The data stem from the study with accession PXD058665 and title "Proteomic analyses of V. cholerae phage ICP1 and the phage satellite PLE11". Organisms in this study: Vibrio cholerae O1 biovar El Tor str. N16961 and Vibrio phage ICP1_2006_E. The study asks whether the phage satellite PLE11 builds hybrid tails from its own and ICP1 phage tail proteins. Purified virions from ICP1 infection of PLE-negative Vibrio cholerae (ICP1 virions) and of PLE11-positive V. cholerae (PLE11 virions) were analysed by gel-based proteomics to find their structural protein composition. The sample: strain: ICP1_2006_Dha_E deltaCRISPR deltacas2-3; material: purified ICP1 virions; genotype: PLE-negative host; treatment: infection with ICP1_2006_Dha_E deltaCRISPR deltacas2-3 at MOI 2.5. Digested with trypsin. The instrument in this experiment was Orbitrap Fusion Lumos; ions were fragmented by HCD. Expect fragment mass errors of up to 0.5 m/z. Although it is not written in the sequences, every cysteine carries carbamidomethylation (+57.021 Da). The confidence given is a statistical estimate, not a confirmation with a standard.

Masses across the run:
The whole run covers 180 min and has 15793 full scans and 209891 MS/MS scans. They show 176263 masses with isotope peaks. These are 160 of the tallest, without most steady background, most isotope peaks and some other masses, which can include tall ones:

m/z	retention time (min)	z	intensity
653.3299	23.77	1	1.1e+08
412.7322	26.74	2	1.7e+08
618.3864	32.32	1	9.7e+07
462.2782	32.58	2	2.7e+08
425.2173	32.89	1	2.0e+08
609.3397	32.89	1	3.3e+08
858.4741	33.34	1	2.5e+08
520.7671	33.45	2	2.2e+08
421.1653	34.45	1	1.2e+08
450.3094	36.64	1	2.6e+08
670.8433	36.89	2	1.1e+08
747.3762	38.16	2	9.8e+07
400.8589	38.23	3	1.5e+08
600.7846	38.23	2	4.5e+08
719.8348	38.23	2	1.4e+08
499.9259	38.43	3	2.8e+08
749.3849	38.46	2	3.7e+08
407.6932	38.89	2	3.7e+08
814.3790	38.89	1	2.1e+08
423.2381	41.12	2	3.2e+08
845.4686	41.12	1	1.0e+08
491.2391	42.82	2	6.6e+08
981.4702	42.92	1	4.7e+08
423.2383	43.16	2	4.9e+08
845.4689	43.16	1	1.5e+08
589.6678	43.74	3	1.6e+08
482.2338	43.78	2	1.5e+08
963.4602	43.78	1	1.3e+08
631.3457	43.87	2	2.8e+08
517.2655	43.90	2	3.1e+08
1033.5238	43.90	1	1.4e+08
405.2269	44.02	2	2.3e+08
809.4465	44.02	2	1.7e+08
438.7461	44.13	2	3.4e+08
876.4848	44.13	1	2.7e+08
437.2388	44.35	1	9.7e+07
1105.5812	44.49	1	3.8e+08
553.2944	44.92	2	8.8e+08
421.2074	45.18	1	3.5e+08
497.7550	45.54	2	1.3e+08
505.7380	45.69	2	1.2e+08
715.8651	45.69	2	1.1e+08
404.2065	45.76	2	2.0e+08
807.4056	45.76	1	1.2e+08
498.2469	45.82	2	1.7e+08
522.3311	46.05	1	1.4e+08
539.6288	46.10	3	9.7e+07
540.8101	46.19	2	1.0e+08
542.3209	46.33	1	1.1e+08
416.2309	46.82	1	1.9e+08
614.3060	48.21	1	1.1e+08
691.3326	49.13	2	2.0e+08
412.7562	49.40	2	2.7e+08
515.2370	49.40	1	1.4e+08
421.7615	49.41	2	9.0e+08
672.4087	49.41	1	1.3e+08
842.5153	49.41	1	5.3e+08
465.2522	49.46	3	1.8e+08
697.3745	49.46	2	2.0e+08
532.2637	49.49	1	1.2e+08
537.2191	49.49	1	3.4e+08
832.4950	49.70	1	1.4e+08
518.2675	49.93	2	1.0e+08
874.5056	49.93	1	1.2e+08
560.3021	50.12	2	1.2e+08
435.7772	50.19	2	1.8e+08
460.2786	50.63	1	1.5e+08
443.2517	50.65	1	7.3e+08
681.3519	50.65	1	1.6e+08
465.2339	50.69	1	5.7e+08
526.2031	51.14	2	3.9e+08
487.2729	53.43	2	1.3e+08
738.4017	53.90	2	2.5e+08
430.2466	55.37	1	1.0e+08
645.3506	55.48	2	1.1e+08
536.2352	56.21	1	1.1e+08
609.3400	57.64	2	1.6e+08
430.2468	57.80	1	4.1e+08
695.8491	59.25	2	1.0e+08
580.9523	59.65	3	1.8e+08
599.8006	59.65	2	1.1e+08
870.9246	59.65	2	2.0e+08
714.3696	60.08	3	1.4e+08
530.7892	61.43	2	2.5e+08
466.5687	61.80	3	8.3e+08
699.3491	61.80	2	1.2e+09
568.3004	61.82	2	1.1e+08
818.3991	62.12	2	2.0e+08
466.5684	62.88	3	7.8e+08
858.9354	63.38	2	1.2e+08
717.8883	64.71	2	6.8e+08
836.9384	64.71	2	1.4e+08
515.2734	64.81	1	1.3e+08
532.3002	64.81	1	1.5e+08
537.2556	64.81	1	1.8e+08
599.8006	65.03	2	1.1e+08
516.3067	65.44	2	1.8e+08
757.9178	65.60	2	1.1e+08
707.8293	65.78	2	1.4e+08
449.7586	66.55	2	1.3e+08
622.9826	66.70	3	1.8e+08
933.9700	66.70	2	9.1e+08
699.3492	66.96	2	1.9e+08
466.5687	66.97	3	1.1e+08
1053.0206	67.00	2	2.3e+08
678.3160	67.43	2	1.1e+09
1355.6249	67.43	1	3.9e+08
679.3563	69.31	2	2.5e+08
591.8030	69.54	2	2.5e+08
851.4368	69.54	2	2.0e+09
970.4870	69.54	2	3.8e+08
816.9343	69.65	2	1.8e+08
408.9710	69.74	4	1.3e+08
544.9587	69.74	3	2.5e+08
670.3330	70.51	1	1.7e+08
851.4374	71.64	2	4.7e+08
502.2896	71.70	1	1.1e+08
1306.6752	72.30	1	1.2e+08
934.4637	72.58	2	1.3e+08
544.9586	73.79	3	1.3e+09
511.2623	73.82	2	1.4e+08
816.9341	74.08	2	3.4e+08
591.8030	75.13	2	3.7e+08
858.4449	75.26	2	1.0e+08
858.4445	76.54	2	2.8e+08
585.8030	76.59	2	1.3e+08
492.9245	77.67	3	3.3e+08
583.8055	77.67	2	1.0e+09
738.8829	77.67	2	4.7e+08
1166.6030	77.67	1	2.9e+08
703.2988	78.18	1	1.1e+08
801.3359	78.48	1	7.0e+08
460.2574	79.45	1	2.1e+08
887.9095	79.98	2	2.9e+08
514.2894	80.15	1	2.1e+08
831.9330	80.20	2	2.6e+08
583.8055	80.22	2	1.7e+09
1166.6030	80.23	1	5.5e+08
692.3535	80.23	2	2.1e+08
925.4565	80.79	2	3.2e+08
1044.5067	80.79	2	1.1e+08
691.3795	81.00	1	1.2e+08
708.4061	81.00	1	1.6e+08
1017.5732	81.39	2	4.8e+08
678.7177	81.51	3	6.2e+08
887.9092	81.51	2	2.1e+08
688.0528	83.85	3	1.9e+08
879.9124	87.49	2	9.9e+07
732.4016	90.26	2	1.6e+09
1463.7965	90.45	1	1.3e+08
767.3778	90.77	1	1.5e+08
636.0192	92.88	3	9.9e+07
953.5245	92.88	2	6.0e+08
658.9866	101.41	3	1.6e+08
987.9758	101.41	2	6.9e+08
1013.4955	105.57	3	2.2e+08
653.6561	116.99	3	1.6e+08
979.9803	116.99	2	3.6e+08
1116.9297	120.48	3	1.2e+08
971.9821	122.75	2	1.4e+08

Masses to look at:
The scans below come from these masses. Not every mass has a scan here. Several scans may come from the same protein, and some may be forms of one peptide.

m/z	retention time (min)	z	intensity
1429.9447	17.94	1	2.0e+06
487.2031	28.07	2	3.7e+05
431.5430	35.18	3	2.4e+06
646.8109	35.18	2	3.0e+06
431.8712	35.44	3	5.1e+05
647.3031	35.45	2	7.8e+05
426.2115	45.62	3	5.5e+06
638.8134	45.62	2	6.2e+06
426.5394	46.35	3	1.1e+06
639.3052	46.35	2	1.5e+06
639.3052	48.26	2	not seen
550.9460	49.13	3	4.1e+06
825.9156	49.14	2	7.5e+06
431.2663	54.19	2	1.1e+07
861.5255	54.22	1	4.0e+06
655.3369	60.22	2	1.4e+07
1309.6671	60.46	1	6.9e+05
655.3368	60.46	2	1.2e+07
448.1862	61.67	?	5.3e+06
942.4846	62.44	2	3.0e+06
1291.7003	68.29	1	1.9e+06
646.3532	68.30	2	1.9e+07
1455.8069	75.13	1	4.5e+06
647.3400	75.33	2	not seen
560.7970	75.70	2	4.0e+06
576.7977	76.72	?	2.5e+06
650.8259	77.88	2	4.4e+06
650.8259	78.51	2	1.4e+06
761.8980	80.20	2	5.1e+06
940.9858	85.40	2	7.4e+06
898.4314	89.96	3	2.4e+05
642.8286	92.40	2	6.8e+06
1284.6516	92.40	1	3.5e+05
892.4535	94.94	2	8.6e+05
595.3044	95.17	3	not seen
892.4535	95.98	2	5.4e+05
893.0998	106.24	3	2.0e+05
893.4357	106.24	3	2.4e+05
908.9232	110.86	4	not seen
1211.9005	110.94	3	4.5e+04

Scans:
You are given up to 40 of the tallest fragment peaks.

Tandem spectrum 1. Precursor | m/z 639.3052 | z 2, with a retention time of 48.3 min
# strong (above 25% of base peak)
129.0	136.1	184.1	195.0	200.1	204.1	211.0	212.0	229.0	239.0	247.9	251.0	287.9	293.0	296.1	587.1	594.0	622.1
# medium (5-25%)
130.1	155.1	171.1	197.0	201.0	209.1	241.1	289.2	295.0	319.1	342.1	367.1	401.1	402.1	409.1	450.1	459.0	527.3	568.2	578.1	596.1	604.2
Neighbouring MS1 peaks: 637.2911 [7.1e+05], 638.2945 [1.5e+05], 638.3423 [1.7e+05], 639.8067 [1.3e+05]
Proposed sequence: NNLSYVHMN[Deamidated]GK (confident)
From: Uncharacterized protein ORF76 (ORF76, F1D198, Vibrio phage ICP1)
Assigned peaks:
204.1 → y2
229.0 → b2
129.0 → y1-H2O
212.0 → b2-NH3
211.0 → b2-H2O
587.1 → y5
136.1 → Imm-Y
401.1 → a4
342.1 → b3
319.1 → y3
450.1 → y4

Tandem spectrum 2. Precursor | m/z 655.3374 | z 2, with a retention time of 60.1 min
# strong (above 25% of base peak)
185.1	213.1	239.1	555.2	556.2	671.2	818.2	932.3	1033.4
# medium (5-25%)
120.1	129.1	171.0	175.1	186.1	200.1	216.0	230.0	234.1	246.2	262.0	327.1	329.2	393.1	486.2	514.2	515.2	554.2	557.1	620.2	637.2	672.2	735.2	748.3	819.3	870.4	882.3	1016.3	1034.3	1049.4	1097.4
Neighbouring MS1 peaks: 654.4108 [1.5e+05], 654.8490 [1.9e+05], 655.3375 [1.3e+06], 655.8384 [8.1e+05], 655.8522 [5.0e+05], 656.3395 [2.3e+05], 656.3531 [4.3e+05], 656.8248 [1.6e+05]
Proposed sequence: LVTNFDNIM[Oxidation]AR (confident)
From: Uncharacterized protein ORF76 (ORF76, F1D198, Vibrio phage ICP1)
Assigned peaks:
185.1 → a2
213.1 → b2
120.1 → Imm-F
620.2 → y5
175.1 → y1
882.3 → y7
735.2 → y6
1097.4 → y9
246.2 → y2
393.1 → y3

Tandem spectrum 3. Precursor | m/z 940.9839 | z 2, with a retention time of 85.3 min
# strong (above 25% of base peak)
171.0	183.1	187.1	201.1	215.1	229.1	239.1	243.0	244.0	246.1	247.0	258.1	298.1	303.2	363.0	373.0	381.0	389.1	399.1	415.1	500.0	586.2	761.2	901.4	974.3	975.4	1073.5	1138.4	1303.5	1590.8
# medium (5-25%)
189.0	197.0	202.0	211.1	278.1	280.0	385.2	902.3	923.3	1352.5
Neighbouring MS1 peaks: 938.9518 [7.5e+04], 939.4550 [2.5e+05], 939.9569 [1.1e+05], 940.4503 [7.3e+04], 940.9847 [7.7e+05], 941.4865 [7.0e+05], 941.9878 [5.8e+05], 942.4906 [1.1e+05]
Proposed sequence: EVSTLTLYNVNEELEK (probable)
From: Uncharacterized protein ORF76 (ORF76, F1D198, Vibrio phage ICP1)
Assigned peaks:
201.1 → a2
974.3 → y8
298.1 → b3-H2O
229.1 → b2
399.1 → b4-H2O
761.2 → y6
258.1 → y2-H2O
500.0 → y4-H2O
975.4 → y8 isotope
389.1 → y3 or a4
211.1 → b2-H2O

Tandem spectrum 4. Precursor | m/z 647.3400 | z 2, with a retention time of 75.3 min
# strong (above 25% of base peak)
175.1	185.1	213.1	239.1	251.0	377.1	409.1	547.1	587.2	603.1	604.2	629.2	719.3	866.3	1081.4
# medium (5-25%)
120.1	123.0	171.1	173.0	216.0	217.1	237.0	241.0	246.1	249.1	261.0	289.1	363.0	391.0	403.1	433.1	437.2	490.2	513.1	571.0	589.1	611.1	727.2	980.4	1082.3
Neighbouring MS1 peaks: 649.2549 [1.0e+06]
Compared with scan 2, the neutral mass is about 15.99 Da lighter. Shared peaks include scan 2's b2, y1 and y2. Shifted by that mass: that scan's y3 to 377.1, y5 to 604.2, y6 to 719.3, y7 to 866.3, y9 to 1081.4.
Proposed sequence: LVTNFDNIMAR (confident)
From: Uncharacterized protein ORF76 (ORF76, F1D198, Vibrio phage ICP1)
Assigned peaks:
185.1 → a2
1081.4 → y9
604.2 → y5
866.3 → y7
719.3 → y6
587.2 → y5-NH3
377.1 → y3
175.1 → y1
213.1 → b2
120.1 → Imm-F
490.2 → y4
980.4 → y8
246.1 → y2
1082.3 → y9 isotope

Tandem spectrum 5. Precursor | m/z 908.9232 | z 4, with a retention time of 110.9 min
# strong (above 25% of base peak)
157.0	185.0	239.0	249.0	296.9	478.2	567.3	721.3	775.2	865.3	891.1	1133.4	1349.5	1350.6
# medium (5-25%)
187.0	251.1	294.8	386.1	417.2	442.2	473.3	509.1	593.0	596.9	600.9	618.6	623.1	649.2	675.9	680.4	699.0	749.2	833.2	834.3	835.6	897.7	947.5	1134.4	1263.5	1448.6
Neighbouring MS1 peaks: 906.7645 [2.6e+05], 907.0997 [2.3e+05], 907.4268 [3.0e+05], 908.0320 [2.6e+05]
Proposed sequence: M[Oxidation]TSGGDDFKNTGATLYYDETVSEADIIKDMATR as its M+1 isotope (probable)
From: Uncharacterized protein ORF76 (ORF76, F1D198, Vibrio phage ICP1)
Assigned peaks:
1349.5 → y12
775.2 → y14 2+
1350.6 → y12 isotope
1133.4 → y10
721.3 → y6
478.2 → y4
157.0 → y1-H2O
567.3 → y10 2+
296.9 → y5 2+
249.0 → b2
1134.4 → y10 isotope
947.5 → y8
834.3 → y7
1448.6 → y13
593.0 → y5
897.7 → y16 2+

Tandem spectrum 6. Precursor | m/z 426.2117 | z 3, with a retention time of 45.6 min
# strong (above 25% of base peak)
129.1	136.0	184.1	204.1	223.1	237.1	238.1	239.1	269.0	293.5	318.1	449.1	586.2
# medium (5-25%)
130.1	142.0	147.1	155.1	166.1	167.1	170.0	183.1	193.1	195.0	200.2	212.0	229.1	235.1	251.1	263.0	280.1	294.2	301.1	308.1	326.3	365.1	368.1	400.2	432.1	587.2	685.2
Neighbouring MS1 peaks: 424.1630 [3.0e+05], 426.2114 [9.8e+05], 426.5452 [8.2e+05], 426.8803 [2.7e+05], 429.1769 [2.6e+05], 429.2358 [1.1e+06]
Proposed sequence: NNLSYVHMNGK (confident)
From: Uncharacterized protein ORF76 (ORF76, F1D198, Vibrio phage ICP1)
Assigned peaks:
136.0 → Imm-Y
449.1 → y4
318.1 → y3
586.2 → y5
293.5 → y5 2+
129.1 → y1-H2O
204.1 → y2
685.2 → y6
147.1 → y1
587.2 → y5 isotope
301.1 → y3-NH3
432.1 → y4-NH3
229.1 → b2 or y6 3+

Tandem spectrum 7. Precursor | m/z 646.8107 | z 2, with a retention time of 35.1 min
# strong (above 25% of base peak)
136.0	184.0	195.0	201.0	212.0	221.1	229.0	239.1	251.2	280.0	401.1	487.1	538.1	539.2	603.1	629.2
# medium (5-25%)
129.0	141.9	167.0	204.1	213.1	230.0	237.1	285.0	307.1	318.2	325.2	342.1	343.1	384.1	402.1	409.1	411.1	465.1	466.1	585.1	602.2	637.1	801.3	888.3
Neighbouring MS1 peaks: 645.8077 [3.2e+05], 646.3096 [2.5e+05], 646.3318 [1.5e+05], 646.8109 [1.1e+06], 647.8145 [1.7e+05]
Compared with scan 6, the neutral mass is about 15.99 Da heavier. Shared peaks include that scan's y2 and y3. Shifted by that mass: that scan's y4 to 465.1, y5 to 602.2.
Proposed sequence: NNLSYVHM[Oxidation]NGK (confident)
From: Uncharacterized protein ORF76 (ORF76, F1D198, Vibrio phage ICP1)
Assigned peaks:
229.0 → b2
212.0 → b2-NH3
401.1 → a4
136.0 → Imm-Y
201.0 → a2
325.2 → b3-NH3
602.2 → y5
465.1 → y4
204.1 → y2
129.0 → y1-H2O
318.2 → y3
342.1 → b3
411.1 → b4-H2O

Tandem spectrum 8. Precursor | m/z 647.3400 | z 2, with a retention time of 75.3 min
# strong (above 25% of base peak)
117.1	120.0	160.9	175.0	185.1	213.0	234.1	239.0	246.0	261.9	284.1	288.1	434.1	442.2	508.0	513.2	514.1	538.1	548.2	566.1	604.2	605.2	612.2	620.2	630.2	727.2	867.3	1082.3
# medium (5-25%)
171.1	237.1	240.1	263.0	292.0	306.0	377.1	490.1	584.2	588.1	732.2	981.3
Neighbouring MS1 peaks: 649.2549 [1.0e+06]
The same precursor as scan 4 and at about the same time. The peaks in common include that scan's b2, y1, y2, y3, y4 and y5.
Proposed sequence: LVTNFDNIMAR (confident)
From: Uncharacterized protein ORF76 (ORF76, F1D198, Vibrio phage ICP1)
Assigned peaks:
185.1 → a2
120.0 → Imm-F
604.2 → y5
246.0 → y2
175.0 → y1
213.0 → b2
605.2 → y5 isotope
434.1 → y7 2+
377.1 → y3
490.1 → y4

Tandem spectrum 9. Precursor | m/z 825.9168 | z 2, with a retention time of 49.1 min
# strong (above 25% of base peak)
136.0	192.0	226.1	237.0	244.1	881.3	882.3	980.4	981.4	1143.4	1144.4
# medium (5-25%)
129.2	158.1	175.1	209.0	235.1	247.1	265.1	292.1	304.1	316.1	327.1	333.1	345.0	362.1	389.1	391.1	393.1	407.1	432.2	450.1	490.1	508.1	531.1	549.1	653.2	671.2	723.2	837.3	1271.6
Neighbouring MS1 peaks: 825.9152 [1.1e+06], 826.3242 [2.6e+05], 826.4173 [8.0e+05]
Proposed sequence: YTDKYVGTYQVTGR (confident)
From: Uncharacterized protein ORF76 (ORF76, F1D198, Vibrio phage ICP1)
Assigned peaks:
881.3 → y8
980.4 → y9
1143.4 → y10
981.4 → y9 isotope
1144.4 → y10 isotope
882.3 → y8 isotope
237.0 → a2
247.1 → b2-H2O
175.1 → y1
653.2 → b5-H2O
265.1 → b2
671.2 → b5
432.2 → y4
333.1 → y3
508.1 → b4
723.2 → y6
362.1 → b3-H2O
490.1 → b4-H2O
316.1 → y3-NH3
1271.6 → y11
158.1 → y1-NH3

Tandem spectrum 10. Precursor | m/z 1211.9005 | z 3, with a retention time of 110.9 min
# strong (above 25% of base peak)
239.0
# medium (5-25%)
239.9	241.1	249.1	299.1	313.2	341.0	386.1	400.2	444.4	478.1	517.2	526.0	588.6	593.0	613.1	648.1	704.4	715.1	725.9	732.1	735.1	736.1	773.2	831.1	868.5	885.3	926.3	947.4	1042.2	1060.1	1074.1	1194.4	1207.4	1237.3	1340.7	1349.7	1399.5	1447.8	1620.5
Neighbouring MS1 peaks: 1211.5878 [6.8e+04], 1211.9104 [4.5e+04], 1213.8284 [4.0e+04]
Proposed sequence: M[Oxidation]TSGGDDFKNTGATLYYDETVSEADIIKDMATR as its M+2 isotope (probable)
From: Uncharacterized protein ORF76 (ORF76, F1D198, Vibrio phage ICP1)
Assigned peaks:
478.1 → y4
947.4 → y8
1042.2 → b19 2+
1349.7 → y12
593.0 → y5
1620.5 → y29 2+
704.4 → y6-NH3
249.1 → b2
1399.5 → b14 or b26 2+

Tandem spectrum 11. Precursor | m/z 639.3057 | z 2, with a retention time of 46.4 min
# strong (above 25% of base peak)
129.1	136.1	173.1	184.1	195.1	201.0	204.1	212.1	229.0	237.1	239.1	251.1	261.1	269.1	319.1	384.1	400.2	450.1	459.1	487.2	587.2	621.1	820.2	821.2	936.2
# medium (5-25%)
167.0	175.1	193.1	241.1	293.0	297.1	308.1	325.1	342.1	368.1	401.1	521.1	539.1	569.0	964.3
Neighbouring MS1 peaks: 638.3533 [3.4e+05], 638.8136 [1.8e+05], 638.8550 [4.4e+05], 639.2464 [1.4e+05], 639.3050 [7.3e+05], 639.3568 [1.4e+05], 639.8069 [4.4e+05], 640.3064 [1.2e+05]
Same precursor as scan 1, but 2 min earlier. The peaks in common include scan 1's b2, b3, y2, y3, y4 and y5.
Proposed sequence: NNLSYVHMN[Deamidated]GK (confident)
From: Uncharacterized protein ORF76 (ORF76, F1D198, Vibrio phage ICP1)
Assigned peaks:
229.0 → b2
587.2 → y5
201.0 → a2
212.1 → b2-NH3
204.1 → y2
450.1 → y4
319.1 → y3
129.1 → y1-H2O
136.1 → Imm-Y
325.1 → b3-NH3
342.1 → b3

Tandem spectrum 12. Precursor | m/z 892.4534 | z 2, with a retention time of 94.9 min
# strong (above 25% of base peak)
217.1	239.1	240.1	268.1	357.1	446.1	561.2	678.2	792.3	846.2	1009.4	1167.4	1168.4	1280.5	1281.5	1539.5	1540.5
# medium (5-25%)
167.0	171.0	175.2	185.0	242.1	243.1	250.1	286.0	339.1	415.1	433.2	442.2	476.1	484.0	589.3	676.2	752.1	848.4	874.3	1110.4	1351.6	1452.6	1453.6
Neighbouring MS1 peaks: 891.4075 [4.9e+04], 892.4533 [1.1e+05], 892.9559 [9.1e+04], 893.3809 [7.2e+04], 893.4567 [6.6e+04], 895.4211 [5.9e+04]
Proposed sequence: FPSTALGTYGLDDLTGR (confident)
From: Uncharacterized protein ORF76 (ORF76, F1D198, Vibrio phage ICP1)
Assigned peaks:
1167.4 → y11
446.1 → y4
1280.5 → y12
1168.4 → y11 isotope
561.2 → y5
846.2 → y8
1539.5 → y15
1281.5 → y12 isotope
217.1 → a2
1009.4 → y9
1540.5 → y15 isotope
1351.6 → y13
676.2 → y6
1452.6 → y14
1110.4 → y10
175.2 → y1
415.1 → b4-H2O
1453.6 → y14 isotope
476.1 → a5
433.2 → b4
589.3 → a6

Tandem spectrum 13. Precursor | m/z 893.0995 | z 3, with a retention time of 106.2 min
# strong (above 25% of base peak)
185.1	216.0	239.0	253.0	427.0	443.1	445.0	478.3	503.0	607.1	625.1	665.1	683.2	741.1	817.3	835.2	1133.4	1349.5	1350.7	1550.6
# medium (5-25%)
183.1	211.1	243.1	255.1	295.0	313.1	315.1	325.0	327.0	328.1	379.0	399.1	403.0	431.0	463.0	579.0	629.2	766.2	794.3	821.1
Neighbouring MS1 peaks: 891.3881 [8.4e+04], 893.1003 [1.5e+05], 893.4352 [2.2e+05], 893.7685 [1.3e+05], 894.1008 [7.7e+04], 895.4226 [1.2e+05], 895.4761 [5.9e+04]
Proposed sequence: NTGATLYYDETVSEADIIKDMATR (possible)
From: Uncharacterized protein ORF76 (ORF76, F1D198, Vibrio phage ICP1), if the peptide is right
Assigned peaks:
445.0 → b5
216.0 → b2
1133.4 → y10
1349.5 → y12
427.0 → b5-H2O
478.3 → y4
1350.7 → y12 isotope
817.3 → y7-NH3
665.1 → b12 2+
327.0 → b4-NH3
255.1 → b3-H2O
766.2 → y14-H2O 2+

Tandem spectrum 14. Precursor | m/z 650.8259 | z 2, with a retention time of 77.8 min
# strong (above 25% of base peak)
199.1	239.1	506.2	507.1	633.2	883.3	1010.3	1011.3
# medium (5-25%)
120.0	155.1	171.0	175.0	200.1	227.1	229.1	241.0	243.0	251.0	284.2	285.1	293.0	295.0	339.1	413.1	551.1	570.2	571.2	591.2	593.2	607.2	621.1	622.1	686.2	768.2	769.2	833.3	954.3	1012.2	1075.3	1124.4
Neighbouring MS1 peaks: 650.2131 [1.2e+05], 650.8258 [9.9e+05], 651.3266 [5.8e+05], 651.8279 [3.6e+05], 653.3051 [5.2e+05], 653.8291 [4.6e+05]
Proposed sequence: LLGANFDTFM[Oxidation]R (probable)
From: Uncharacterized protein ORF76 (ORF76, F1D198, Vibrio phage ICP1)
Assigned peaks:
199.1 → a2
284.2 → b3
227.1 → b2
175.0 → y1
120.0 → Imm-F
570.2 → y4

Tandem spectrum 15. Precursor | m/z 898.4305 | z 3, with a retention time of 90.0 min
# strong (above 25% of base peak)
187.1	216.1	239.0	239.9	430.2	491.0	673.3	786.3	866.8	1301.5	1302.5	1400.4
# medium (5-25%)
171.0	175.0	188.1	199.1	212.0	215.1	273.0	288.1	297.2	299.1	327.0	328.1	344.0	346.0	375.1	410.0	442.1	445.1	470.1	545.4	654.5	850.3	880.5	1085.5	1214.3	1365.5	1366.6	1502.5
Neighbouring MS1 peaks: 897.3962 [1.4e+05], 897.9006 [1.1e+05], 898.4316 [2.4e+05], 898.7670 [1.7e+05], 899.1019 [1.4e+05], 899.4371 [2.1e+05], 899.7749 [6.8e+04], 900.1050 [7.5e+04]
Proposed sequence: NTGATLYYDETVSEADIIKDM[Oxidation]ATR (probable)
From: Uncharacterized protein ORF76 (ORF76, F1D198, Vibrio phage ICP1)
Assigned peaks:
216.1 → b2
445.1 → b5
273.0 → b3
1366.6 → y12 isotope
1365.5 → y12
344.0 → b4
199.1 → b2-NH3
175.0 → y1
850.3 → y7
327.0 → b4-NH3

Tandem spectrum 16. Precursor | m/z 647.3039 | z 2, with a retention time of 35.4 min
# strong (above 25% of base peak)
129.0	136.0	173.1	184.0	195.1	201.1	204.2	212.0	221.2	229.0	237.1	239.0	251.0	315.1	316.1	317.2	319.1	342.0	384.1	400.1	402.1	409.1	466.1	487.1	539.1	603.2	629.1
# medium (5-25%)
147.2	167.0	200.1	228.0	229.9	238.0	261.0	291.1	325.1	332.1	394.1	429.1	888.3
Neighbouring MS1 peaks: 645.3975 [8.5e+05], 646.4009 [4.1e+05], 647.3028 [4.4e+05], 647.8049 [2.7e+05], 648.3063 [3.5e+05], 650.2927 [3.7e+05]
Against scan 7, this peptide measures about 0.99 Da heavier. Recurring here: that scan's b2, b3 and y2.
Proposed sequence: NNLSYVHM[Oxidation]N[Deamidated]GK (confident)
From: Uncharacterized protein ORF76 (ORF76, F1D198, Vibrio phage ICP1)
Assigned peaks:
229.0 → b2
201.1 → a2
204.2 → y2
212.0 → b2-NH3
129.0 → y1-H2O
136.0 → Imm-Y
466.1 → y4
319.1 → y3
603.2 → y5
342.0 → b3
147.2 → y1
325.1 → b3-NH3
429.1 → b4

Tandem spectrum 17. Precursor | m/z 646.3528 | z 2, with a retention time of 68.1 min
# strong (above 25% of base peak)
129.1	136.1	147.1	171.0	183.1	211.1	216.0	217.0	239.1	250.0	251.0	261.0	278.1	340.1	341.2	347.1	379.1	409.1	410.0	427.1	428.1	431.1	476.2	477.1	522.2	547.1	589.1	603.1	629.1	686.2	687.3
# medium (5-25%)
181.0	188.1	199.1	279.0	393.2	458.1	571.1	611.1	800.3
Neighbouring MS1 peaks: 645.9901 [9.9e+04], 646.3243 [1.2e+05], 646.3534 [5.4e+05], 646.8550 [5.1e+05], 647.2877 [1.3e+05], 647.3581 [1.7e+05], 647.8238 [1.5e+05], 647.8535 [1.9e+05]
Proposed sequence: TNYNIPLESIK (confident)
From: Uncharacterized protein ORF76 (ORF76, F1D198, Vibrio phage ICP1)
Assigned peaks:
216.0 → b2
686.2 → y6
129.1 → y1-H2O
589.1 → y5
136.1 → Imm-Y
476.2 → y4
347.1 → y3
147.1 → y1
379.1 → b3
458.1 → y4-H2O
199.1 → b2-NH3
188.1 → a2

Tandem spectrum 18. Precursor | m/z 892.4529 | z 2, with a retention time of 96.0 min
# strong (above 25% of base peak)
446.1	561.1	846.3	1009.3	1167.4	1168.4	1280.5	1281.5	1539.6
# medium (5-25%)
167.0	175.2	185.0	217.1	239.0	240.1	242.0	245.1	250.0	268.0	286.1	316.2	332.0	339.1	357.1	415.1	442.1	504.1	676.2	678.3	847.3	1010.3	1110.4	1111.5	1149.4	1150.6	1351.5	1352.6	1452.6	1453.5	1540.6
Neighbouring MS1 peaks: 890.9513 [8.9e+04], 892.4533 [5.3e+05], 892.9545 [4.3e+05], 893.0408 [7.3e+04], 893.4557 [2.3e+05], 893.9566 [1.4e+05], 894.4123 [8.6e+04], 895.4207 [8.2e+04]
Same precursor as scan 12. Shared peaks include that scan's y8, y9, y10, y11, y12, y13, y14 and y15.
Proposed sequence: FPSTALGTYGLDDLTGR (confident)
From: Uncharacterized protein ORF76 (ORF76, F1D198, Vibrio phage ICP1)
Assigned peaks:
1167.4 → y11
446.1 → y4
1280.5 → y12
561.1 → y5
1168.4 → y11 isotope
1009.3 → y9
1539.6 → y15
846.3 → y8
1281.5 → y12 isotope
1351.5 → y13
1110.4 → y10
245.1 → b2
217.1 → a2
1452.6 → y14
1540.6 → y15 isotope
1352.6 → y13 isotope
1010.3 → y9 isotope
1111.5 → y10 isotope
847.3 → y8 isotope
676.2 → y6
175.2 → y1
332.0 → b3
415.1 → b4-H2O
1149.4 → y11-H2O
1453.5 → y14 isotope
504.1 → b5

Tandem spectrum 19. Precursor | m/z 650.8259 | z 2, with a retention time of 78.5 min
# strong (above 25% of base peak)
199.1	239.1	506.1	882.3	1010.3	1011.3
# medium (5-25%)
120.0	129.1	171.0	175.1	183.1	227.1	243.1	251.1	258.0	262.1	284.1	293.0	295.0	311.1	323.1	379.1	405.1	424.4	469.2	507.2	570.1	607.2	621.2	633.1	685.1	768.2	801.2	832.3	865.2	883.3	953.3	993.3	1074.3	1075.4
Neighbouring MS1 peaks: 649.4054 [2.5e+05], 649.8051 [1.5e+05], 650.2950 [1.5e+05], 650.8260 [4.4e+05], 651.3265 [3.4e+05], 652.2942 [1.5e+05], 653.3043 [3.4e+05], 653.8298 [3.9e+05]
Same precursor as scan 14. Recurring here: scan 14's b2, b3, y1 and y4.
Proposed sequence: LLGANFDTFM[Oxidation]R (confident)
From: Uncharacterized protein ORF76 (ORF76, F1D198, Vibrio phage ICP1)
Assigned peaks:
199.1 → a2
284.1 → b3
227.1 → b2
175.1 → y1
570.1 → y4
832.3 → y6 or b8
685.1 → y5
1074.3 → y9
120.0 → Imm-F
1075.4 → y9 isotope

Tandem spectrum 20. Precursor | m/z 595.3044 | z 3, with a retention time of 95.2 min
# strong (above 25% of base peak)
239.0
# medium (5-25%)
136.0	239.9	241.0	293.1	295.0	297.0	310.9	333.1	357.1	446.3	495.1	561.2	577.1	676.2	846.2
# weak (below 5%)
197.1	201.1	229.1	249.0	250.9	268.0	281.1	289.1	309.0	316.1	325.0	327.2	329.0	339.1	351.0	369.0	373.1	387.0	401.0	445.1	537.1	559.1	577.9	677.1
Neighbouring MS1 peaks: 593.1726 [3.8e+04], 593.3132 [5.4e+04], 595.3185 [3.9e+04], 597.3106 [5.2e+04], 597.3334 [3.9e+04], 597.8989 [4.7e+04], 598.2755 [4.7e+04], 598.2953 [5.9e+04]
Same neutral mass as scan 18, at another charge. The peaks in common include scan 18's y4, y5, y6 and y8.
Proposed sequence: FPSTALGTYGLDDLTGR (probable)
From: Uncharacterized protein ORF76 (ORF76, F1D198, Vibrio phage ICP1)
Assigned peaks:
136.0 → Imm-Y
846.2 → y8
676.2 → y6
446.3 → y4
333.1 → y3
561.2 → y5
677.1 → y6 isotope
316.1 → y3-NH3
281.1 → y5 2+

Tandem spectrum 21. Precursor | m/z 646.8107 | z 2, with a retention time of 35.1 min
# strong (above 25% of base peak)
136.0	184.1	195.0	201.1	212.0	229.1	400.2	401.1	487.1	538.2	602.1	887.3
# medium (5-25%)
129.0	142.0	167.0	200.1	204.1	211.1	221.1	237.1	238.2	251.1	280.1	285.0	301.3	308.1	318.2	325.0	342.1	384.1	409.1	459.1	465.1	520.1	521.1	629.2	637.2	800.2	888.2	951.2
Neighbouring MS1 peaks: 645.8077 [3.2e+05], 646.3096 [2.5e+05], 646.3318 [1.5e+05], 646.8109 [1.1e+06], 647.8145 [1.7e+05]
The same precursor as scan 7 and at about the same time. Recurring here: scan 7's b2, b3, y2, y3, y4 and y5.
Proposed sequence: NNLSYVHM[Oxidation]NGK (confident)
From: Uncharacterized protein ORF76 (ORF76, F1D198, Vibrio phage ICP1)
Assigned peaks:
229.1 → b2
212.0 → b2-NH3
136.0 → Imm-Y
401.1 → a4
602.1 → y5
201.1 → a2
318.2 → y3
204.1 → y2
342.1 → b3
465.1 → y4
129.0 → y1-H2O
211.1 → b2-H2O
325.0 → b3-NH3

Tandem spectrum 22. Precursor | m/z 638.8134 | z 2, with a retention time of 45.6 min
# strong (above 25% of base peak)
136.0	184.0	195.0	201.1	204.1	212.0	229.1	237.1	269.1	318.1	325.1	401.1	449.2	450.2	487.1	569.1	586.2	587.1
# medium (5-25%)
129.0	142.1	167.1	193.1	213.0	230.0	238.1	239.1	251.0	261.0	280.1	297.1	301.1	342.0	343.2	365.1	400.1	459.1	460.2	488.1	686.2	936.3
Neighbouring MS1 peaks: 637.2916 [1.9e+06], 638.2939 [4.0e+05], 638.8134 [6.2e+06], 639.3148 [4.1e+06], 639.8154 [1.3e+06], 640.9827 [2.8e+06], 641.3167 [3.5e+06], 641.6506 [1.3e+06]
Same neutral mass as scan 6, at another charge and at about the same time. Recurring here: scan 6's y2, y3, y4 and y5.
Proposed sequence: NNLSYVHMNGK (confident)
From: Uncharacterized protein ORF76 (ORF76, F1D198, Vibrio phage ICP1)
Assigned peaks:
229.1 → b2
212.0 → b2-NH3
586.2 → y5
318.1 → y3
136.0 → Imm-Y
449.2 → y4
201.1 → a2
325.1 → b3-NH3
204.1 → y2
342.0 → b3
301.1 → y3-NH3
129.0 → y1-H2O

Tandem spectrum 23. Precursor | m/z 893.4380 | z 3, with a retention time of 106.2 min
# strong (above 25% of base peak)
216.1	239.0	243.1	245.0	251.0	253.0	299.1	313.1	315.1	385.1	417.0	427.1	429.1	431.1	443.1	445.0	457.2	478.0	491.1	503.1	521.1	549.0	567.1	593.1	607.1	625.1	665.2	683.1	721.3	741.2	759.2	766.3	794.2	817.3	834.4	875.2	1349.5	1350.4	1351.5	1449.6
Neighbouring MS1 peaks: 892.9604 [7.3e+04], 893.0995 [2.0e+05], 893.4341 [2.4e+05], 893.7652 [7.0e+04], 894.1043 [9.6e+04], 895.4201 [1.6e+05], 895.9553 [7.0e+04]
Proposed sequence: NTGATLYYDETVSEADIIKDMATR as its M+1 isotope (probable)
From: Uncharacterized protein ORF76 (ORF76, F1D198, Vibrio phage ICP1)
Assigned peaks:
665.2 → b12 2+
445.0 → b5
478.0 → y4
216.1 → b2
593.1 → y5
1349.5 → y12
721.3 → y6
245.0 → a3
834.4 → y7
567.1 → y10 2+
427.1 → b5-H2O
766.3 → y14-H2O 2+

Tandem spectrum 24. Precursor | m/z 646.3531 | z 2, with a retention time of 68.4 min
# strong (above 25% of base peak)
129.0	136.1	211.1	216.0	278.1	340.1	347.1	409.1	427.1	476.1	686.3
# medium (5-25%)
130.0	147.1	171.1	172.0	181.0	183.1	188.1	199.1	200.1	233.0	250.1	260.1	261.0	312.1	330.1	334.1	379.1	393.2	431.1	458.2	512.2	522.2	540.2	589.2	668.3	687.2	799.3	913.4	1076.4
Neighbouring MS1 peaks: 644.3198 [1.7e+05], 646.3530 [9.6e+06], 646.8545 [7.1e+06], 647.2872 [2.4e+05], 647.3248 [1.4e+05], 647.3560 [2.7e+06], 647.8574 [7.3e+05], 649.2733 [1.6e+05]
Same precursor as scan 17 and at about the same time. Recurring here: that scan's b2, b3, y1, y3, y5 and y6.
Proposed sequence: TNYNIPLESIK (confident)
From: Uncharacterized protein ORF76 (ORF76, F1D198, Vibrio phage ICP1)
Assigned peaks:
686.3 → y6
216.0 → b2
476.1 → y4 or b4-NH3
129.0 → y1-H2O
136.1 → Imm-Y
347.1 → y3
147.1 → y1
799.3 → y7 or b7-NH3
687.2 → y6 isotope
458.2 → y4-H2O
589.2 → y5
199.1 → b2-NH3
379.1 → b3
913.4 → y8
188.1 → a2
668.3 → y6-H2O
1076.4 → y9
330.1 → y3-NH3
260.1 → y2

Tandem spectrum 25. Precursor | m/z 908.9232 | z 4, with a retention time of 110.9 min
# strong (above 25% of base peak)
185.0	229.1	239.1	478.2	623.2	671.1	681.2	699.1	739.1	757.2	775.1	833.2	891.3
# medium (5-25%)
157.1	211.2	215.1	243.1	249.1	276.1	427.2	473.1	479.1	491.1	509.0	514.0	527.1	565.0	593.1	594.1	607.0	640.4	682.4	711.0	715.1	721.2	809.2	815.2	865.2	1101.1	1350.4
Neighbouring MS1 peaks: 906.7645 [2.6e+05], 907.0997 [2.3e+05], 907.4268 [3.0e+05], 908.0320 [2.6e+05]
Proposed sequence: M[Oxidation]TSGGDDFKNTGATLYYDETVSEADIIKDMATR as its M+1 isotope (probable)
From: Uncharacterized protein ORF76 (ORF76, F1D198, Vibrio phage ICP1)
Assigned peaks:
757.2 → b15 2+
775.1 → y14 2+
478.2 → y4 or b9 2+
565.0 → b6
249.1 → b2
593.1 → y5
721.2 → y6
157.1 → y1-H2O
809.2 → b8-H2O
276.1 → y2

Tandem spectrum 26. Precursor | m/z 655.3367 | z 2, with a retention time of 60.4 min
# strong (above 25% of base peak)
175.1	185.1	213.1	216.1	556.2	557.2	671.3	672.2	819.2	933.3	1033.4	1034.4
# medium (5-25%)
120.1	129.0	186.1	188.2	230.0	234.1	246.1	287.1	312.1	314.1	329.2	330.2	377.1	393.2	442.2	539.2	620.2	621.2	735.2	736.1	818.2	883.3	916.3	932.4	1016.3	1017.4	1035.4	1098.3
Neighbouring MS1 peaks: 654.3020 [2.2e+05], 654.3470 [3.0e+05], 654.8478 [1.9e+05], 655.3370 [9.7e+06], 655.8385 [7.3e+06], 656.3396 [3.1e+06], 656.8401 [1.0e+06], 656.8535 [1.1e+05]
The same precursor as scan 2 and at about the same time. Shared peaks include scan 2's b2, y1, y2, y3, y5 and y6.
Proposed sequence: LVTNFDNIM[Oxidation]AR (confident)
From: Uncharacterized protein ORF76 (ORF76, F1D198, Vibrio phage ICP1)
Assigned peaks:
185.1 → a2
213.1 → b2
175.1 → y1
120.1 → Imm-F
620.2 → y5
246.1 → y2
735.2 → y6
393.2 → y3
314.1 → b3

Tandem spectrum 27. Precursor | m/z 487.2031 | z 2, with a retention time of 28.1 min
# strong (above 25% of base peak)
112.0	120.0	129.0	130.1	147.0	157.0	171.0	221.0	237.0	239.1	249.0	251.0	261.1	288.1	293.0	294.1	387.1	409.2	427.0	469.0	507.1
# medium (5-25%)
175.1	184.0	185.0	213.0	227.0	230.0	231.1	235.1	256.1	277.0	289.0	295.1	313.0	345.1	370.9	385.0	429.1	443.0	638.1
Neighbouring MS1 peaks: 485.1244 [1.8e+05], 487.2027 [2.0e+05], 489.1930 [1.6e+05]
Proposed sequence: M[Oxidation]TSGGDDFK (confident)
From: Uncharacterized protein ORF76 (ORF76, F1D198, Vibrio phage ICP1)
Assigned peaks:
221.0 → a2
294.1 → y2
129.0 → y1-H2O
147.0 → y1
249.0 → b2
409.2 → y3
507.1 → y4-NH3
638.1 → y6
231.1 → b2-H2O

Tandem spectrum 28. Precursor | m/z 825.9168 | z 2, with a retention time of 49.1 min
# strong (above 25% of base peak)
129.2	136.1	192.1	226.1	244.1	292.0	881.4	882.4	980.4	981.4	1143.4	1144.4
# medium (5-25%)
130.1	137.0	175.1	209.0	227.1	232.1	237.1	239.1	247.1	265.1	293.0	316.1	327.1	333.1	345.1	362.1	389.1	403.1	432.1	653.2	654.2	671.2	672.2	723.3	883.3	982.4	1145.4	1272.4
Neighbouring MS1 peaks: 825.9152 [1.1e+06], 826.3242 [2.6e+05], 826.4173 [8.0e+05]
The same precursor as scan 9 and at about the same time. Shared peaks include that scan's b5, y1, y3, y4, y6, y8, y9 and y10.
Proposed sequence: YTDKYVGTYQVTGR (confident)
From: Uncharacterized protein ORF76 (ORF76, F1D198, Vibrio phage ICP1)
Assigned peaks:
881.4 → y8
980.4 → y9
1143.4 → y10
237.1 → a2
247.1 → b2-H2O
175.1 → y1
432.1 → y4
265.1 → b2
653.2 → b5-H2O
333.1 → y3
232.1 → y2
723.3 → y6
671.2 → b5
362.1 → b3-H2O
316.1 → y3-NH3

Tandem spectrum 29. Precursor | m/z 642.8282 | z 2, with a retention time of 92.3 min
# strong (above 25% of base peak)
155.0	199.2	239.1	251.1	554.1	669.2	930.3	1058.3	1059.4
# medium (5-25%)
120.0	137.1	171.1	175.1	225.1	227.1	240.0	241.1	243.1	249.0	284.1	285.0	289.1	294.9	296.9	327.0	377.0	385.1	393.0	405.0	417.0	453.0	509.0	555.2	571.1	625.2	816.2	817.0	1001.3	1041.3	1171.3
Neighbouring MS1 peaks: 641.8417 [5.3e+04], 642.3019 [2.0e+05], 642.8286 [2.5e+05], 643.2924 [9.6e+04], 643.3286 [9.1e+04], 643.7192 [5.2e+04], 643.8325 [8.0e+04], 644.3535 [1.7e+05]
Relative to scan 14, the neutral mass is about 16.00 Da lighter. Recurring here: scan 14's b2, b3 and y1. Shifted by that mass: scan 14's y4 to 554.1.
Proposed sequence: LLGANFDTFMR (confident)
From: Uncharacterized protein ORF76 (ORF76, F1D198, Vibrio phage ICP1)
Assigned peaks:
1058.3 → y9
199.2 → a2
554.1 → y4
1059.4 → y9 isotope
930.3 → y7
669.2 → y5
816.2 → y6
175.1 → y1
227.1 → b2
284.1 → b3
1001.3 → y8
1171.3 → y10
1041.3 → y9-NH3
555.2 → y4 isotope
453.0 → y3
120.0 → Imm-F
289.1 → y2-NH3

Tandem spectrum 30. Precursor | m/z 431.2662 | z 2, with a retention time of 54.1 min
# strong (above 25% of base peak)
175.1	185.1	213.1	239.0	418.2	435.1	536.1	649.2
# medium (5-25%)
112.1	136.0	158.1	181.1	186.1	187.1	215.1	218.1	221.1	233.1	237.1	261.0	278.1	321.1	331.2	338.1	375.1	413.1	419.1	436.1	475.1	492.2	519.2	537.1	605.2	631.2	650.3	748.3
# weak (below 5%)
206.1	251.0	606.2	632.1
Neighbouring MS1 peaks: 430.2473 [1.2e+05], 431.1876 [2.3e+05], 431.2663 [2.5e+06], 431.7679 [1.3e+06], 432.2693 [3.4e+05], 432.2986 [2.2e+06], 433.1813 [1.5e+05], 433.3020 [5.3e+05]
Proposed sequence: LVITPYR (confident)
From: Uncharacterized protein ORF76 (ORF76, F1D198, Vibrio phage ICP1)
Assigned peaks:
185.1 → a2
649.2 → y5
435.1 → y3
175.1 → y1
536.1 → y4
213.1 → b2
650.3 → y5 isotope
321.1 → y2-NH3
748.3 → y6
519.2 → y4-NH3
631.2 → y5-H2O
436.1 → y3 isotope
158.1 → y1-NH3
136.0 → Imm-Y
537.1 → y4 isotope
338.1 → y2
375.1 → y6 2+

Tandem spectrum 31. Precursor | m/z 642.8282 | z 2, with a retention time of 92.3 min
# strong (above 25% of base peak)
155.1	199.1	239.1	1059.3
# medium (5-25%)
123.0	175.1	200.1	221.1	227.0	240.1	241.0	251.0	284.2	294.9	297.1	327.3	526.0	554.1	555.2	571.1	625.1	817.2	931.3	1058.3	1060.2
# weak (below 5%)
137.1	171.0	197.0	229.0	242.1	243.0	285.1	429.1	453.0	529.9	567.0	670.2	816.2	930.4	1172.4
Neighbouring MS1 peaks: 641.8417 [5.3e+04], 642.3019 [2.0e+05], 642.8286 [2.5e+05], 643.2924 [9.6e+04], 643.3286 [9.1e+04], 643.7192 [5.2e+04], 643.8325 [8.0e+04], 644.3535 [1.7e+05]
Same precursor as scan 29 and at about the same time. Shared peaks include that scan's b2, b3, y1, y3, y4, y6, y7 and y9.
Proposed sequence: LLGANFDTFMR (confident)
From: Uncharacterized protein ORF76 (ORF76, F1D198, Vibrio phage ICP1)
Assigned peaks:
199.1 → a2
554.1 → y4
227.0 → b2
175.1 → y1
284.2 → b3
1058.3 → y9
327.3 → a4
529.9 → y9 2+
453.0 → y3
930.4 → y7
816.2 → y6

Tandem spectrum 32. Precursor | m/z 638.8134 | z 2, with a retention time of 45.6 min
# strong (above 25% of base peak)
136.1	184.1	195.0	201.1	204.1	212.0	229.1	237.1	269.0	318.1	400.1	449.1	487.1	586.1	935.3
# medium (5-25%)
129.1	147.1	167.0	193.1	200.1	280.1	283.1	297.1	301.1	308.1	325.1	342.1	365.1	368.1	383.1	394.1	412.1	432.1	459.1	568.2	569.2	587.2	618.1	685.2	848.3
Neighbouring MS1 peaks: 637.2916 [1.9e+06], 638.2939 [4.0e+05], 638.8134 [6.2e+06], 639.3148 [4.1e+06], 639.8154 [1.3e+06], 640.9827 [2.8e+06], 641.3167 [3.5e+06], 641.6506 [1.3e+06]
The same precursor as scan 22 and at about the same time. Shared peaks include scan 22's b2, b3, y2, y3, y4 and y5.
Proposed sequence: NNLSYVHMNGK (confident)
From: Uncharacterized protein ORF76 (ORF76, F1D198, Vibrio phage ICP1)
Assigned peaks:
229.1 → b2
586.1 → y5
212.0 → b2-NH3
449.1 → y4
318.1 → y3
136.1 → Imm-Y
201.1 → a2
935.3 → y8
204.1 → y2
569.2 → y5-NH3
685.2 → y6
342.1 → b3
129.1 → y1-H2O
325.1 → b3-NH3
301.1 → y3-NH3
432.1 → y4-NH3
147.1 → y1
848.3 → y7
412.1 → b4-NH3
587.2 → y5 isotope

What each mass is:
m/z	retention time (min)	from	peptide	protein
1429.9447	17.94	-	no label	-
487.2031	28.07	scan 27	M[Oxidation]TSGGDDFK	ORF76
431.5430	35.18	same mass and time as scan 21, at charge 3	NNLSYVHM[Oxidation]NGK	ORF76
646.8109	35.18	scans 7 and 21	NNLSYVHM[Oxidation]NGK	ORF76
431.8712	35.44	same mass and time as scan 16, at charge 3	NNLSYVHM[Oxidation]N[Deamidated]GK	ORF76
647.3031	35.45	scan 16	NNLSYVHM[Oxidation]N[Deamidated]GK	ORF76
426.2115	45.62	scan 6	NNLSYVHMNGK	ORF76
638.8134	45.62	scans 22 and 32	NNLSYVHMNGK	ORF76
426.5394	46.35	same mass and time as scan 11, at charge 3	NNLSYVHMN[Deamidated]GK	ORF76
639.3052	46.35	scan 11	NNLSYVHMN[Deamidated]GK	ORF76
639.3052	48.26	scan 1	NNLSYVHMN[Deamidated]GK	ORF76
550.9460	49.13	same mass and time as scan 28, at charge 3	YTDKYVGTYQVTGR	ORF76
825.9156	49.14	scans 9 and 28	YTDKYVGTYQVTGR	ORF76
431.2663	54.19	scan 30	LVITPYR	ORF76
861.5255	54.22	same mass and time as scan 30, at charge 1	LVITPYR	ORF76
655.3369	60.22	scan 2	LVTNFDNIM[Oxidation]AR	ORF76
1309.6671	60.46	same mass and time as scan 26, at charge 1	LVTNFDNIM[Oxidation]AR	ORF76
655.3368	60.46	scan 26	LVTNFDNIM[Oxidation]AR	ORF76
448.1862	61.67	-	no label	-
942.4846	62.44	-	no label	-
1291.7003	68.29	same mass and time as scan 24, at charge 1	TNYNIPLESIK	ORF76
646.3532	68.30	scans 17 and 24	TNYNIPLESIK	ORF76
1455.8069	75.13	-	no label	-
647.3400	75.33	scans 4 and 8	LVTNFDNIMAR	ORF76
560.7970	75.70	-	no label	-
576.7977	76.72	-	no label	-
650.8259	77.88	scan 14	LLGANFDTFM[Oxidation]R	ORF76
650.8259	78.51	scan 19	LLGANFDTFM[Oxidation]R	ORF76
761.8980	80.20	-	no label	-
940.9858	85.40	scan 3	EVSTLTLYNVNEELEK	ORF76
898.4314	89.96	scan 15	NTGATLYYDETVSEADIIKDM[Oxidation]ATR	ORF76
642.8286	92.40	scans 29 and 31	LLGANFDTFMR	ORF76
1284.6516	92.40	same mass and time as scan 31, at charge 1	LLGANFDTFMR	ORF76
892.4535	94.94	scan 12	FPSTALGTYGLDDLTGR	ORF76
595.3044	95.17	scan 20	FPSTALGTYGLDDLTGR	ORF76
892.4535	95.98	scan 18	FPSTALGTYGLDDLTGR	ORF76
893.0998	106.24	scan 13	NTGATLYYDETVSEADIIKDMATR (uncertain)	ORF76, if the peptide is right
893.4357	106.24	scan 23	NTGATLYYDETVSEADIIKDMATR as its M+1 isotope	ORF76
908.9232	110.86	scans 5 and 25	M[Oxidation]TSGGDDFKNTGATLYYDETVSEADIIKDMATR as its M+1 isotope	ORF76
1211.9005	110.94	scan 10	M[Oxidation]TSGGDDFKNTGATLYYDETVSEADIIKDMATR as its M+2 isotope	ORF76

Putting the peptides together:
- Scans 1, 2, 3, 4, 5, 6, 7, 8, 9, 10, 11, 12, 14, 15, 16, 17, 18, 19, 20, 21, 22, 23, 24, 25, 26, 27, 28, 29, 30, 31 and 32: 11 peptides of Uncharacterized protein ORF76 (ORF76, F1D198, Vibrio phage ICP1). These scans cover residues 91-106, 151-200, 212-262 and 303-316 of its 337 residues. Scan 13 may belong here too.